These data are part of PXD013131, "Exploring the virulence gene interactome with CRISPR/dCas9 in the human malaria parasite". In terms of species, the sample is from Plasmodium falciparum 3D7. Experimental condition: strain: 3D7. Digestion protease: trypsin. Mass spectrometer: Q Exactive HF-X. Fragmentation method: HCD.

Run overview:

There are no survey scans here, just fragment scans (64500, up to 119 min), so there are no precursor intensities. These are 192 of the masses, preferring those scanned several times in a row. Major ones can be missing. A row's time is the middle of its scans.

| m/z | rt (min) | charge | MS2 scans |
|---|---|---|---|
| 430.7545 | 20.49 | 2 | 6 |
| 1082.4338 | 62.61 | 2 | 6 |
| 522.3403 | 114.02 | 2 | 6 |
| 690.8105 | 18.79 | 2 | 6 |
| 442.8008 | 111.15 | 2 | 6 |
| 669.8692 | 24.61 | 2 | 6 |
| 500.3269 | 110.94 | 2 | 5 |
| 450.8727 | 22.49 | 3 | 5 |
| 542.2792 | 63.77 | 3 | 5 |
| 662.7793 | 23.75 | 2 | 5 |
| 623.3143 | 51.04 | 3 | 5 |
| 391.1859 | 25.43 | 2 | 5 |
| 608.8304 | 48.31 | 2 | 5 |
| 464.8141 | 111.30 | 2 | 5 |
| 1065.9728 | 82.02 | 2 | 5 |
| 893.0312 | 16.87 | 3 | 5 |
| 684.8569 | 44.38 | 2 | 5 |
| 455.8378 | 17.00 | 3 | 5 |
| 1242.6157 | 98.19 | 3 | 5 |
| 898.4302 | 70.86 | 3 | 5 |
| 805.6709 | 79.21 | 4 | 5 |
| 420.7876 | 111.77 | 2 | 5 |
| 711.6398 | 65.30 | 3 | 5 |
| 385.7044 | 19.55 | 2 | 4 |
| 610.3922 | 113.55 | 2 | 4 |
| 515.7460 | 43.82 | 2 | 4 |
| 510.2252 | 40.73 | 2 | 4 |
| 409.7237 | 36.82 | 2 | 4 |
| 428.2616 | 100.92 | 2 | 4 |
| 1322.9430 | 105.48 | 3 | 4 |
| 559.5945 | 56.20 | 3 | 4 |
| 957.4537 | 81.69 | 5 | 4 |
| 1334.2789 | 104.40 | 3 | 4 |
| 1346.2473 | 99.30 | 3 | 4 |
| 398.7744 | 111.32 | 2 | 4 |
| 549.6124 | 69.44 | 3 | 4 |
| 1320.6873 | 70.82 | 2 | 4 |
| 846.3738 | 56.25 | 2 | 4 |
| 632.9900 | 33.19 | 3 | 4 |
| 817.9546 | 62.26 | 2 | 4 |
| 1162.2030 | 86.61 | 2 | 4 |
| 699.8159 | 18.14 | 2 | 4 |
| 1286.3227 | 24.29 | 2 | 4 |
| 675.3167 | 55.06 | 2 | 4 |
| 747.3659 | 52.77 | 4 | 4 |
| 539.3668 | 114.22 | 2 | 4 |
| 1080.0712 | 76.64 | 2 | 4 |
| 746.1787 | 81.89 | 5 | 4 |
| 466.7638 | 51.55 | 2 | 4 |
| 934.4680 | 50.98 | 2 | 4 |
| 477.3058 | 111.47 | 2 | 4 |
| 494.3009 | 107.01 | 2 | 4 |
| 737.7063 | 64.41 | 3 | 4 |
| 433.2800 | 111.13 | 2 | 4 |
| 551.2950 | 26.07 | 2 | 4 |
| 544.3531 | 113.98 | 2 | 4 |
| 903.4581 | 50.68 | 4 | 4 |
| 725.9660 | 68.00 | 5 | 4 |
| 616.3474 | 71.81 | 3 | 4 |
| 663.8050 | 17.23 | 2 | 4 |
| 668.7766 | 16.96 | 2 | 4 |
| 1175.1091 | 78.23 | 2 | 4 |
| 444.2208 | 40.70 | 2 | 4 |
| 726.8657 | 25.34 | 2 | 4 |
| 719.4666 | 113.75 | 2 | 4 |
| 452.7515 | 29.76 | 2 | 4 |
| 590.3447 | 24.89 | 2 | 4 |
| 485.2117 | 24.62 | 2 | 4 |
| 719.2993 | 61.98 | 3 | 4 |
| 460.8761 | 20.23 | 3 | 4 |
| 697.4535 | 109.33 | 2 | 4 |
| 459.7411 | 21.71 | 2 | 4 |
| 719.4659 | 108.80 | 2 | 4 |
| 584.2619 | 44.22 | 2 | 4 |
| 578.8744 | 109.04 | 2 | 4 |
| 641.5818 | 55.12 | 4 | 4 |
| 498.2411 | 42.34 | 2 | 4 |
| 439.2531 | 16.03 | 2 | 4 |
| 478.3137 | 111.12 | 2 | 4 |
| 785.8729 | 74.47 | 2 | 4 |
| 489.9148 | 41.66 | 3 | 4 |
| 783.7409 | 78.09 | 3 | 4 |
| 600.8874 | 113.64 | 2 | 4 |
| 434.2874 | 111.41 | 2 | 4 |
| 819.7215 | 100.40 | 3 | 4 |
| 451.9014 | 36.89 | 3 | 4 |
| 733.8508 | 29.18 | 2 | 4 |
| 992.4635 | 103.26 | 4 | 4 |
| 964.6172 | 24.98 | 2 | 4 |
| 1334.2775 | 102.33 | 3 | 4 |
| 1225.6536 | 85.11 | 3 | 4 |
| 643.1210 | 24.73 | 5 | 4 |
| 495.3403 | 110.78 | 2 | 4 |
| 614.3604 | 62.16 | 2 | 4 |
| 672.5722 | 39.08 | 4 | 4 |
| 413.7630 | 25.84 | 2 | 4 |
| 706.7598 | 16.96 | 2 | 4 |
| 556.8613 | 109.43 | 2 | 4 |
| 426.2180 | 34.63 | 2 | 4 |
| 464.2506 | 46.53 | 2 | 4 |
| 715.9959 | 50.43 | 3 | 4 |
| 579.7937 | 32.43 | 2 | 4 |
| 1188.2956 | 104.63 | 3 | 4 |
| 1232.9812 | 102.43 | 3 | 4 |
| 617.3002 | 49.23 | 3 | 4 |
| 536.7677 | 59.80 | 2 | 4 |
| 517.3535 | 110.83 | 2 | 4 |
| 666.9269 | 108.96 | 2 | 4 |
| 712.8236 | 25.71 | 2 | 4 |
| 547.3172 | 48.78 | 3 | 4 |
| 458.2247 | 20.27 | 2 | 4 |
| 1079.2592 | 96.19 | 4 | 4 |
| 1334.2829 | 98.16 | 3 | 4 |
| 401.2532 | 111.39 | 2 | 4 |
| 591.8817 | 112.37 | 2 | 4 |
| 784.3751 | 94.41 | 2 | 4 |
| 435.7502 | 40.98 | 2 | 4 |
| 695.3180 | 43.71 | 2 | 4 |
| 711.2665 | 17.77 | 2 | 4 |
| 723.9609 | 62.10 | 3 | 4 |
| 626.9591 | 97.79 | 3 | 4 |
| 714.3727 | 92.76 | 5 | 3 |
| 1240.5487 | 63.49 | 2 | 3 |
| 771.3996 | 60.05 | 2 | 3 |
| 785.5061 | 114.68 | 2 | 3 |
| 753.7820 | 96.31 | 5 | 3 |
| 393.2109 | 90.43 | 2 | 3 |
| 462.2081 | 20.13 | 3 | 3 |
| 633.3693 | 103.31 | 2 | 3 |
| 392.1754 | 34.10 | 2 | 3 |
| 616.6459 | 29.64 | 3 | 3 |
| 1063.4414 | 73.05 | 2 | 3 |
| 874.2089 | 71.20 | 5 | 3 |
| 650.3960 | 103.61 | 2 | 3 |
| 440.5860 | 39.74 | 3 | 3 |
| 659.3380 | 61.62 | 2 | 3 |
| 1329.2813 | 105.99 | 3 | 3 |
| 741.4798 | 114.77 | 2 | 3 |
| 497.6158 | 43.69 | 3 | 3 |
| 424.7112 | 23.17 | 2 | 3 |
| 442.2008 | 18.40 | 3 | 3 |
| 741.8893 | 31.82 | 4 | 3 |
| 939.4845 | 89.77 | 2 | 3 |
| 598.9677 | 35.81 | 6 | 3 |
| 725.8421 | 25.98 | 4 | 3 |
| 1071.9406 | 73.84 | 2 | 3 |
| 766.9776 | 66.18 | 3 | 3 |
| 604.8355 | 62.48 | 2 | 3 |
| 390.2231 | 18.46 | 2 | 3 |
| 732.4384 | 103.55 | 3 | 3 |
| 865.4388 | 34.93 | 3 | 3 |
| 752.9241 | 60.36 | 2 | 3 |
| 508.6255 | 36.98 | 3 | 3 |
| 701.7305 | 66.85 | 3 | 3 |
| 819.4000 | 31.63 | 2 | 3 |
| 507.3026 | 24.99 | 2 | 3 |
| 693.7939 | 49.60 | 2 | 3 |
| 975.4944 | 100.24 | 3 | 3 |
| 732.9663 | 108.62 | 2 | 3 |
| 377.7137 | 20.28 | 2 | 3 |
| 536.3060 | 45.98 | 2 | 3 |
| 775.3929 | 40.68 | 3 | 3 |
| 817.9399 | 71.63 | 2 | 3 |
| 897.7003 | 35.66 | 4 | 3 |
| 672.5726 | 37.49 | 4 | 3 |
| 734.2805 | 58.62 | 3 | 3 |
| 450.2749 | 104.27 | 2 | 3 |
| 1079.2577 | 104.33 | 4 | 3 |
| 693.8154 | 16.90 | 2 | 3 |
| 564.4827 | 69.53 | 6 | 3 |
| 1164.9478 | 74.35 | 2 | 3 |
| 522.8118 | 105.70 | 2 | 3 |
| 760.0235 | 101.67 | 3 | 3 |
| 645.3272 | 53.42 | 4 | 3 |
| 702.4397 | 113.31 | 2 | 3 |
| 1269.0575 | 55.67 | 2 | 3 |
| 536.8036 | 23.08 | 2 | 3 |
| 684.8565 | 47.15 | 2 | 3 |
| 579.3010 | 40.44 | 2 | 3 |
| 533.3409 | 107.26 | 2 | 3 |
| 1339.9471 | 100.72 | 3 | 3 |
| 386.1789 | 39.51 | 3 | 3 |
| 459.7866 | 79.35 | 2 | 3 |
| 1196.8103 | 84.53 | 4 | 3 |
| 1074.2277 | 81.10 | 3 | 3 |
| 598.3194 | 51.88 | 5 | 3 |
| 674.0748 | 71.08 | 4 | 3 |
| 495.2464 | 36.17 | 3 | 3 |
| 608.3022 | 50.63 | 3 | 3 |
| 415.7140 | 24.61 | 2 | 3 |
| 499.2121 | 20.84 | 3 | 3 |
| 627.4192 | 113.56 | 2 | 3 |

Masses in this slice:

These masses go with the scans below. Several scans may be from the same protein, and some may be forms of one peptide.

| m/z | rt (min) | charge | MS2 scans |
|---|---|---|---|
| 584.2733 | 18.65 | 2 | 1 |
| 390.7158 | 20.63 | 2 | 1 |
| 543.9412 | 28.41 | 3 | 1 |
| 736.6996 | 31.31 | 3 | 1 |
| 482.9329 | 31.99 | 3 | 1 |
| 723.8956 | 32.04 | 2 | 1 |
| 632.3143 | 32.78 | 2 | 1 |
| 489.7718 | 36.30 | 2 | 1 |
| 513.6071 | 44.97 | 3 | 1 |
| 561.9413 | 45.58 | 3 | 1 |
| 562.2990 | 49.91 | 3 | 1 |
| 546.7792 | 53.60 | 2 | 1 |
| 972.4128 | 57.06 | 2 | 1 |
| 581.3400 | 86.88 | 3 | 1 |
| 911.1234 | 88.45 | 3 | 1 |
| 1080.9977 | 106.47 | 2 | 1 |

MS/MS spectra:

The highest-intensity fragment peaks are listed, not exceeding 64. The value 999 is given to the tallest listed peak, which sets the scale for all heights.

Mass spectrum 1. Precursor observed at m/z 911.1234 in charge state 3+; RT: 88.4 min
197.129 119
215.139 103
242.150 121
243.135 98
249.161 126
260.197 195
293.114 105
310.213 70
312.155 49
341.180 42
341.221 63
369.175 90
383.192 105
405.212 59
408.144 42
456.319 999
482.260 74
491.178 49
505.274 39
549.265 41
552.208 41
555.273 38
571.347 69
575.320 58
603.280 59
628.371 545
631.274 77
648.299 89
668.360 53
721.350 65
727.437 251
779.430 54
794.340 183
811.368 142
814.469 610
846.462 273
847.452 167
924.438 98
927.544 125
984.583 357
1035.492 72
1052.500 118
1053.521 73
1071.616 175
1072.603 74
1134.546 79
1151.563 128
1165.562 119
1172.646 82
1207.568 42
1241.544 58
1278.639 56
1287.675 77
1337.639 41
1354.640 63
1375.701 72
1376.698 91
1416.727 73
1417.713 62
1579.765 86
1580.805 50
Assignment: LEGNYAYIQVYEDTSGLSVGDPVIK isolated at M+1 (confidence 99%)
Peak identities:
- 197.129: internal PV
- 215.139: a2
- 242.150: internal IQ
- 243.135: b2
- 260.197: y2
- 293.114: internal YE
- 310.213: internal PVI
- 312.155: internal DPV
- 341.221: internal IQV
- 369.175: internal VGDP
- 405.212: internal YIQ
- 408.144: internal YED
- 456.319: y4
- 571.347: y5
- 628.371: y6
- 631.274: b6-NH3
- 648.299: b6
- 727.437: y7
- 794.340: b7-NH3
- 811.368: b7
- 814.469: y8
- 924.438: b8
- 927.544: y9
- 984.583: y10
- 1035.492: b9-NH3
- 1052.500: b9
- 1071.616: y11
- 1134.546: b10-NH3
- 1151.563: b10
- 1172.646: y12
- 1207.568: y22-NH3++
- 1287.675: y13
- 1416.727: y14
- 1579.765: y15

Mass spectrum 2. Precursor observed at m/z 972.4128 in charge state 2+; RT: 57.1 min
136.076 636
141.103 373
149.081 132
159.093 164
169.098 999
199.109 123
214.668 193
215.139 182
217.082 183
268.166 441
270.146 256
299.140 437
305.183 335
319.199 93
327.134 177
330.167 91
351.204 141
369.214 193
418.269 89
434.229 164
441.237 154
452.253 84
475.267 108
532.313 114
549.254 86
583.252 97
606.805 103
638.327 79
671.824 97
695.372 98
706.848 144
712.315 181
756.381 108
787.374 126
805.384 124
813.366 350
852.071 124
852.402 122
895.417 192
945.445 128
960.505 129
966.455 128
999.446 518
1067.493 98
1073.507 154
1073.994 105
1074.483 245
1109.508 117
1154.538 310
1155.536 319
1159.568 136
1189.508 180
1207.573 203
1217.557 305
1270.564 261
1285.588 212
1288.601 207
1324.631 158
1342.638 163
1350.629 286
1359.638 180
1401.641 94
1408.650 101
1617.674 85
Assignment: YYSNMMSDQEYNITGK (confidence 99%)
Peak identities:
- 136.076: imm Y
- 299.140: a2
- 305.183: y3
- 327.134: b2
- 418.269: y4
- 532.313: y5
- 695.372: y6
- 1067.493: y9
- 1154.538: y10
- 1155.536: y10 iso1
- 1285.588: y11
- 1617.674: y14

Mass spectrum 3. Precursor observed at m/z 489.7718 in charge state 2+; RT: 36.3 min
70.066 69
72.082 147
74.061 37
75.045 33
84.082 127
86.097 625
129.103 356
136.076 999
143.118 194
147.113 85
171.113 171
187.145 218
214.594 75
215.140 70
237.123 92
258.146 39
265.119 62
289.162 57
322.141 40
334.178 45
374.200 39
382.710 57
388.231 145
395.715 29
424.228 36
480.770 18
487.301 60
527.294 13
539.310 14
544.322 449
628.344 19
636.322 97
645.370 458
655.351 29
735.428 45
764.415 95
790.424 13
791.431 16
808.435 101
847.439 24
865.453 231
Assignment: LGYTGVVNR (confidence 99%)
Peak identities:
- 72.082: imm V
- 74.061: imm T
- 86.097: imm L/I
- 136.076: imm Y
- 143.118: a2
- 171.113: b2
- 237.123: internal YT-CO
- 258.146: internal TGV
- 265.119: internal YT
- 289.162: y2
- 322.141: internal GYT
- 334.178: b3
- 388.231: y3
- 395.715: y7-H2O++
- 424.228: y8-H2O++
- 480.770: precursor-H2O++
- 487.301: y4
- 527.294: y5-NH3
- 544.322: y5
- 628.344: y6-NH3
- 645.370: y6
- 790.424: y7-H2O
- 808.435: y7
- 847.439: y8-H2O
- 865.453: y8

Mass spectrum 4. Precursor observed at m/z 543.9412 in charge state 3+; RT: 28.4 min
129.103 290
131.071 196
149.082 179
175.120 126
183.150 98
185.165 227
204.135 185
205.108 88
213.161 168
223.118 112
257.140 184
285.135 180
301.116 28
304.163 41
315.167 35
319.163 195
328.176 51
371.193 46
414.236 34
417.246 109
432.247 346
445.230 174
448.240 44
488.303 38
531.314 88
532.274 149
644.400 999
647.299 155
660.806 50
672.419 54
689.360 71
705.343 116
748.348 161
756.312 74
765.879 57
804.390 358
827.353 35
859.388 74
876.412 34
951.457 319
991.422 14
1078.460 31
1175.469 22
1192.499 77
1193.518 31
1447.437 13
Assignment: VPLKNSDQTDDIER (confidence 99%)
Peak identities:
- 175.120: y1
- 304.163: y2
- 417.246: y3
- 532.274: y4
- 647.299: y5
- 660.806: y11++
- 748.348: y6
- 765.879: y13++
- 859.388: y7-NH3
- 876.412: y7
- 991.422: y8
- 1078.460: y9
- 1175.469: y10-NH3
- 1192.499: y10

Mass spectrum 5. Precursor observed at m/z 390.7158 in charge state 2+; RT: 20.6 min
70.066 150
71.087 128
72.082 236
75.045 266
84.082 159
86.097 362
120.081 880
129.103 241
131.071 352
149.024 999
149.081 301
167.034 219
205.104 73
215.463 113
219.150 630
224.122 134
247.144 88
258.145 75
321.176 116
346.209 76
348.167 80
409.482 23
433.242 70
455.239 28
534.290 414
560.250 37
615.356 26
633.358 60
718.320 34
Assignment: FVTSAQK (confidence 99%)
Peak identities:
- 72.082: imm V
- 84.082: imm K-NH3
- 120.081: imm F
- 129.103: y1-H2O
- 219.150: a2
- 247.144: b2
- 258.145: y2-NH3
- 346.209: y3
- 433.242: y4
- 534.290: y5
- 633.358: y6

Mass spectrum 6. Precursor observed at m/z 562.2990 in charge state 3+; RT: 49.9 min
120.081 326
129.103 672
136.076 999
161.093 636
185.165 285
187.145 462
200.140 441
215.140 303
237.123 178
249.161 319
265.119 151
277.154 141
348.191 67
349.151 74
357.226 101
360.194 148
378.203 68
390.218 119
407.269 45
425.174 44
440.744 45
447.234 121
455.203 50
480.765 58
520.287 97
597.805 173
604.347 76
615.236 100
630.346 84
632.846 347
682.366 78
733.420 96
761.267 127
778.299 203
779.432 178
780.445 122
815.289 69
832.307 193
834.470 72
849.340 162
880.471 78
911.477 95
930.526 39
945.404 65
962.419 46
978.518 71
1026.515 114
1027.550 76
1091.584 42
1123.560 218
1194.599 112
Assignment: LTYIAPDGSYTLKDK (confidence 90%)
Peak identities:
- 129.103: y1-H2O
- 136.076: imm Y
- 187.145: a2
- 215.140: b2
- 348.191: internal YIA
- 360.194: b3-H2O
- 378.203: b3
- 447.234: y8-H2O++
- 597.805: y11++
- 911.477: y8
- 1026.515: y9
- 1123.560: y10
- 1194.599: y11

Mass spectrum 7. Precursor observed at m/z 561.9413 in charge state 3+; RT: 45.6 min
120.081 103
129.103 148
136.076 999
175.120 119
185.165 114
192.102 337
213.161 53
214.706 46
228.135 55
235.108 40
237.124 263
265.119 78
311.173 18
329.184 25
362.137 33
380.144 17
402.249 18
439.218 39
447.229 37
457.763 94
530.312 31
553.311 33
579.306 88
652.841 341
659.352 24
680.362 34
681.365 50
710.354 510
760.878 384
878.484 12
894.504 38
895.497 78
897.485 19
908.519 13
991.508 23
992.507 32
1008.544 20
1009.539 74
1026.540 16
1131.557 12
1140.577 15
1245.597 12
Assignment: YTDFNEVREQINR (confidence 99%)
Peak identities:
- 120.081: imm F
- 136.076: imm Y
- 175.120: y1
- 237.124: a2
- 265.119: b2
- 362.137: b3-H2O
- 380.144: b3
- 402.249: y3
- 457.763: y7++
- 579.306: y9++
- 652.841: y10++
- 659.352: y5
- 710.354: y11++
- 760.878: y12++
- 897.485: y7-NH3
- 1026.540: y8-NH3
- 1140.577: y9-NH3
Likely also present: INTLQIYEK, 2+, precursor 561.31. Ions: b2 228.135, b3 329.184, y3 439.218, y5 680.362, y8 1008.544

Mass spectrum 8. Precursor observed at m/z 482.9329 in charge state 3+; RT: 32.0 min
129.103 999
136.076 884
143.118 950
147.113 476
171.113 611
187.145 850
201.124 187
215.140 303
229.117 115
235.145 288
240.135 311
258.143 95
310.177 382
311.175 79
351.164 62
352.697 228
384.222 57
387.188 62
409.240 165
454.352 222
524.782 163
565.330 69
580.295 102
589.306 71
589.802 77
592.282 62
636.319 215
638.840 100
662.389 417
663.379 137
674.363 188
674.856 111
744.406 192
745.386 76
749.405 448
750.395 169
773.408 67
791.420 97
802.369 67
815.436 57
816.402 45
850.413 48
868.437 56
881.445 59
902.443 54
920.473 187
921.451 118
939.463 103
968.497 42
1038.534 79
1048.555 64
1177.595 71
Assignment: VAVEKEEPGVVYK (confidence 99%)
Peak identities:
- 129.103: y1-H2O
- 136.076: imm Y
- 143.118: a2
- 147.113: y1
- 171.113: b2
- 201.124: internal VE-CO
- 229.117: internal VE
- 240.135: internal EK-H2O
- 258.143: internal EK
- 310.177: y2
- 387.188: internal EKE
- 409.240: y3
- 524.782: y9++
- 565.330: y5
- 580.295: y10-H2O++
- 589.306: y10++
- 589.802: y10++ iso1
- 638.840: y11++
- 662.389: y6
- 674.363: y12++
- 773.408: y7-H2O
- 791.420: y7
- 902.443: y8-H2O
- 920.473: y8
- 921.451: b9-H2O
- 939.463: b9
- 1038.534: b10
- 1048.555: y9
- 1177.595: y10

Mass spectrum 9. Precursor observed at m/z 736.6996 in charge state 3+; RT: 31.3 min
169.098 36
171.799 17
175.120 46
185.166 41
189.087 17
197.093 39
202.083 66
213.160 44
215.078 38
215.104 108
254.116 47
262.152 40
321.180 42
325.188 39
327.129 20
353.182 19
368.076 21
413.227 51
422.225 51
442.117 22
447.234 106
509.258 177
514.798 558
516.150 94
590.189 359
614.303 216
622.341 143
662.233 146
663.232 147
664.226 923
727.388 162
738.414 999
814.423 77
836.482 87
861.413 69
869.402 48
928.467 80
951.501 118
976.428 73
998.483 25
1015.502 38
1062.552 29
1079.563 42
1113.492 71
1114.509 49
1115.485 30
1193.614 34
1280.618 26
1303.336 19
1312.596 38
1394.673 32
Assignment: RQQSNISNSNQDTLLSTSSK (confidence 99%)
Peak identities:
- 321.180: y3
- 413.227: b3
- 422.225: y4
- 509.258: y5
- 614.303: b5
- 622.341: y6
- 727.388: b6
- 814.423: b7
- 836.482: y8
- 928.467: b8
- 951.501: y9
- 998.483: b9-NH3
- 1015.502: b9
- 1062.552: y10-NH3
- 1079.563: y10
- 1193.614: y11
- 1280.618: y12
- 1394.673: y13

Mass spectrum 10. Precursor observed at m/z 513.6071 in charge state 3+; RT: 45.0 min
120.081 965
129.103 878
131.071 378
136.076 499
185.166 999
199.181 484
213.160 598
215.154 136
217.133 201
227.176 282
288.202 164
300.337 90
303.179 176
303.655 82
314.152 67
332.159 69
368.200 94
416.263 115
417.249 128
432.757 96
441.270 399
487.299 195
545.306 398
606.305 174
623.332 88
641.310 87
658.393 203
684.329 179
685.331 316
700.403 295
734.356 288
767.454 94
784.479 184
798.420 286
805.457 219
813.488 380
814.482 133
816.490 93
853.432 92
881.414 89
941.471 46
Assignment: TRYNAQFIQEIR (confidence 99%)
Peak identities:
- 120.081: imm F
- 136.076: imm Y
- 288.202: y2
- 303.655: b5++
- 417.249: y3
- 545.306: y4
- 606.305: b5
- 658.393: y5
- 734.356: b6
- 805.457: y6
- 853.432: a7
- 881.414: b7

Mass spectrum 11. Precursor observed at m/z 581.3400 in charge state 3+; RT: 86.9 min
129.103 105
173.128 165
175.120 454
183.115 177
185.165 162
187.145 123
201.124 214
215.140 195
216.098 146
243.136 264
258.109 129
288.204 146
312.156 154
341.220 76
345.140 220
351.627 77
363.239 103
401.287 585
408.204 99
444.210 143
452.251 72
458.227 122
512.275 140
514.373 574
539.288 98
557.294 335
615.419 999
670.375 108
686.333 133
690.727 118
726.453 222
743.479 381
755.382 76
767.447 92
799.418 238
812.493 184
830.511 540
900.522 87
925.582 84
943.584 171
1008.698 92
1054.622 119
Assignment: LSEQVLELSQTILIR (confidence 99%)
Peak identities:
- 173.128: a2
- 175.120: y1
- 183.115: b2-H2O
- 187.145: internal TI-CO
- 201.124: b2
- 215.140: internal TI
- 216.098: internal SQ
- 243.136: internal LE
- 258.109: internal EQ
- 288.204: y2
- 312.156: b3-H2O
- 341.220: internal QVL
- 345.140: internal SEQ
- 363.239: y6-H2O++
- 401.287: y3
- 444.210: internal SEQV
- 458.227: b4
- 514.373: y4
- 539.288: b5-H2O
- 557.294: b5
- 615.419: y5
- 670.375: b6
- 726.453: y6-NH3
- 743.479: y6
- 799.418: b7
- 812.493: y7-H2O
- 830.511: y7
- 925.582: y8-H2O
- 943.584: y8
- 1054.622: y9-H2O

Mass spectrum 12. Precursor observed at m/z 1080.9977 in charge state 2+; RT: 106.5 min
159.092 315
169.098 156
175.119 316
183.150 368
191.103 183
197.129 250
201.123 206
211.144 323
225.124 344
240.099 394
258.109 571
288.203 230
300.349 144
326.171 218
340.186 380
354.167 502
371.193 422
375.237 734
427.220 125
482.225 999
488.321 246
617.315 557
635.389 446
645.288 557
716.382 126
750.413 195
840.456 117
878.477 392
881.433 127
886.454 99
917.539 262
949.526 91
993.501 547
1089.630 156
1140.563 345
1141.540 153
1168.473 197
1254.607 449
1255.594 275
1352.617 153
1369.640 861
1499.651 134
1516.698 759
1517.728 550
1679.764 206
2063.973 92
Assignment: [-17.0265]-QLEQYFDNFDQDFLSLR (confidence 99%)
Peak identities:
- 175.119: y1
- 197.129: a2
- 201.123: internal LS
- 225.124: b2
- 240.099: internal EQ-H2O
- 258.109: internal EQ
- 288.203: y2
- 326.171: a3
- 354.167: b3
- 371.193: internal LEQ
- 375.237: y3
- 482.225: b4
- 488.321: y4
- 635.389: y5
- 645.288: b5
- 750.413: y6
- 878.477: y7
- 993.501: y8
- 1140.563: y9
- 1254.607: y10
- 1352.617: y11-NH3
- 1369.640: y11
- 1516.698: y12
- 1679.764: y13

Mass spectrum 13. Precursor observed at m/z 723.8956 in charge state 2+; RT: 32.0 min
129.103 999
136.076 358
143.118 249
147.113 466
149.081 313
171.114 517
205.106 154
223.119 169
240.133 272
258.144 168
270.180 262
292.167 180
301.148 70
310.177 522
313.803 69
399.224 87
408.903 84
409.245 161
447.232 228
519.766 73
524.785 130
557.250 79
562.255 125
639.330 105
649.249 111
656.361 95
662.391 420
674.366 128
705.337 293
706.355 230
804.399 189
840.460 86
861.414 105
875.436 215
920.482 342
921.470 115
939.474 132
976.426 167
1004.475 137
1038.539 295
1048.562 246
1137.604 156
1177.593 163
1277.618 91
The same neutral mass as scan 8, in a different charge state and at about the same time. Recurring here: that scan's y2, y3, y6, y8, y9, y9++, y10 and y12++.
Assignment: VAVEKEEPGVVYK (confidence 99%)
Peak identities:
- 129.103: y1-H2O
- 136.076: imm Y
- 143.118: a2
- 147.113: y1
- 171.114: b2
- 240.133: internal EK-H2O
- 258.144: internal EK
- 270.180: b3
- 292.167: y2-H2O
- 310.177: y2
- 399.224: b4
- 409.245: y3
- 524.785: y9++
- 639.330: b6-NH3
- 656.361: b6
- 662.391: y6
- 674.366: y12++
- 920.482: y8
- 921.470: b9-H2O
- 939.474: b9
- 1038.539: b10
- 1048.562: y9
- 1137.604: b11
- 1177.593: y10

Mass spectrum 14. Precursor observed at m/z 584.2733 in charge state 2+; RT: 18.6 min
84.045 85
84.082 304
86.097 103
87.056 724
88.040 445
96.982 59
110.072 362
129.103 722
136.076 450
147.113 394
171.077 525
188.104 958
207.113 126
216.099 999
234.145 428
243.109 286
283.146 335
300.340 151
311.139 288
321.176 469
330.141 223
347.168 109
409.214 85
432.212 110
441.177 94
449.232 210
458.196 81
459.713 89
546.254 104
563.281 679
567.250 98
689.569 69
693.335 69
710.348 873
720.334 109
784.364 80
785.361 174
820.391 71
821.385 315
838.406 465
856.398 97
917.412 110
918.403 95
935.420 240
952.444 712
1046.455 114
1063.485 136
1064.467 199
Assignment: NTNQFNQSSK (confidence 99%)
Peak identities:
- 84.045: imm Q-NH3
- 84.082: imm K-NH3
- 87.056: a1
- 129.103: y1-H2O
- 147.113: y1
- 188.104: a2
- 216.099: b2
- 234.145: y2
- 243.109: internal NQ
- 321.176: y3
- 330.141: b3
- 347.168: y6-NH3++
- 432.212: y4-NH3
- 441.177: b4-NH3
- 449.232: y4
- 458.196: b4
- 546.254: y5-NH3
- 563.281: y5
- 710.348: y6
- 820.391: y7-H2O
- 821.385: y7-NH3
- 838.406: y7
- 935.420: y8-NH3
- 952.444: y8

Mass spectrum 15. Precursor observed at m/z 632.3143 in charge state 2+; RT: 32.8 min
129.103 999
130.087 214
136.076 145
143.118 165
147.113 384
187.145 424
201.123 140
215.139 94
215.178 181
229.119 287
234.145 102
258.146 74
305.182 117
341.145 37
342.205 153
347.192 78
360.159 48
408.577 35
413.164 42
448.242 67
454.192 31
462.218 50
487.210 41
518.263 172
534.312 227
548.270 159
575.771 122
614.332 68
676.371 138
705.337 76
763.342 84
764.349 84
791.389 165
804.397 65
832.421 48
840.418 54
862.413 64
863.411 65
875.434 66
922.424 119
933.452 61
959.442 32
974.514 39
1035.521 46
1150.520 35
Assignment: IDLMDKGADASK (confidence 99%)
Peak identities:
- 129.103: y1-H2O
- 130.087: y1-NH3
- 147.113: y1
- 201.123: a2
- 229.119: b2
- 234.145: y2
- 305.182: y3
- 342.205: b3
- 360.159: internal DLM
- 518.263: y10++
- 548.270: y6
- 575.771: y11++
- 676.371: y7
- 791.389: y8
- 922.424: y9
- 959.442: b9
- 1035.521: y10
- 1150.520: y11

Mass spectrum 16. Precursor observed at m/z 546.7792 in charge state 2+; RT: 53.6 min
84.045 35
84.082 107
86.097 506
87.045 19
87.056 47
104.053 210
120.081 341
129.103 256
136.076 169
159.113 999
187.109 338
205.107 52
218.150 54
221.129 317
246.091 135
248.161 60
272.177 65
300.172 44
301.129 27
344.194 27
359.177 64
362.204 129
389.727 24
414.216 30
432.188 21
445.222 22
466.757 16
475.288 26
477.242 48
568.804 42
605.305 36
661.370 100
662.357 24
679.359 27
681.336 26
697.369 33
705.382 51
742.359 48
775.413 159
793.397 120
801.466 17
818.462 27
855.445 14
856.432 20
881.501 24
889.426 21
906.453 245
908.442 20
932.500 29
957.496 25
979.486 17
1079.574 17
Assignment: SVMNIWNTK (confidence 98%)
Peak identities:
- 84.082: imm K-NH3
- 86.097: imm L/I
- 87.056: imm N
- 104.053: imm M
- 129.103: y1-H2O
- 159.113: a2
- 187.109: b2
- 246.091: internal MN
- 248.161: y2
- 272.177: internal IW-CO
- 300.172: internal IW
- 301.129: internal WN
- 344.194: y3-H2O
- 359.177: internal MNI
- 362.204: y3
- 414.216: internal NIW
- 432.188: b4
- 445.222: y7-NH3++
- 661.370: y5
- 775.413: y6
- 889.426: y7-NH3
- 906.453: y7

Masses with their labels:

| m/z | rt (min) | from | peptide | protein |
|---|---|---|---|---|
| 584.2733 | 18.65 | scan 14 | NTNQFNQSSK | Dynamin-like protein (Q8IHR4) |
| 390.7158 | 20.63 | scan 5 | FVTSAQK | Dynamin-like protein (Q8IHR4) |
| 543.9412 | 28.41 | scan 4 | VPLKNSDQTDDIER | Dynamin-like protein (Q8IHR4) |
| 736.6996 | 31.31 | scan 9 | RQQSNISNSNQDTLLSTSSK | Dynamin-like protein (Q8IHR4) |
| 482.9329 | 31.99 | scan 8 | VAVEKEEPGVVYK | vapA |
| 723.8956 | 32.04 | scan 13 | VAVEKEEPGVVYK | vapA |
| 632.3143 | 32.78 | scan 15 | IDLMDKGADASK | Dynamin-like protein (Q8IHR4) |
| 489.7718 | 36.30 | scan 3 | LGYTGVVNR | Dynamin-like protein (Q8IHR4) |
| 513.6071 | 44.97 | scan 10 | TRYNAQFIQEIR | Dynamin-like protein (Q8IHR4) |
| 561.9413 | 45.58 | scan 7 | YTDFNEVREQINR | Dynamin-like protein (Q8IHR4) |
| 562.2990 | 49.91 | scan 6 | LTYIAPDGSYTLKDK | vapA |
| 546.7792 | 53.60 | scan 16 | SVMNIWNTK | Dynamin-like protein (Q8IHR4) |
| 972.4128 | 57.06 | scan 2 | YYSNMMSDQEYNITGK | Dynamin-like protein (Q8IHR4) |
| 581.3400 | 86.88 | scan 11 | LSEQVLELSQTILIR | Dynamin-like protein (Q8IHR4) |
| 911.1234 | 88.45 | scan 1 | LEGNYAYIQVYEDTSGLSVGDPVIK isolated at M+1 | vapA |
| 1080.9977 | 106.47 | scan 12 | [-17.0265]-QLEQYFDNFDQDFLSLR | vapA |

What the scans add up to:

- Scans 1, 6, 8, 12 and 13: 4 peptides of V-type proton ATPase catalytic subunit A (vapA, Q76NM6). These scans cover residues 4-16, 50-74, 170-184 and 454-470 of its 611 residues.
- Scans 2, 3, 4, 5, 7, 9, 10, 11, 14, 15 and 16: 11 peptides of Dynamin-like protein (PF3D7_1145400, Q8IHR4). These scans cover residues 95-107, 147-160, 213-224, 235-243, 464-478, 554-589, 593-608, 613-624 and 734-743 of its 837 residues.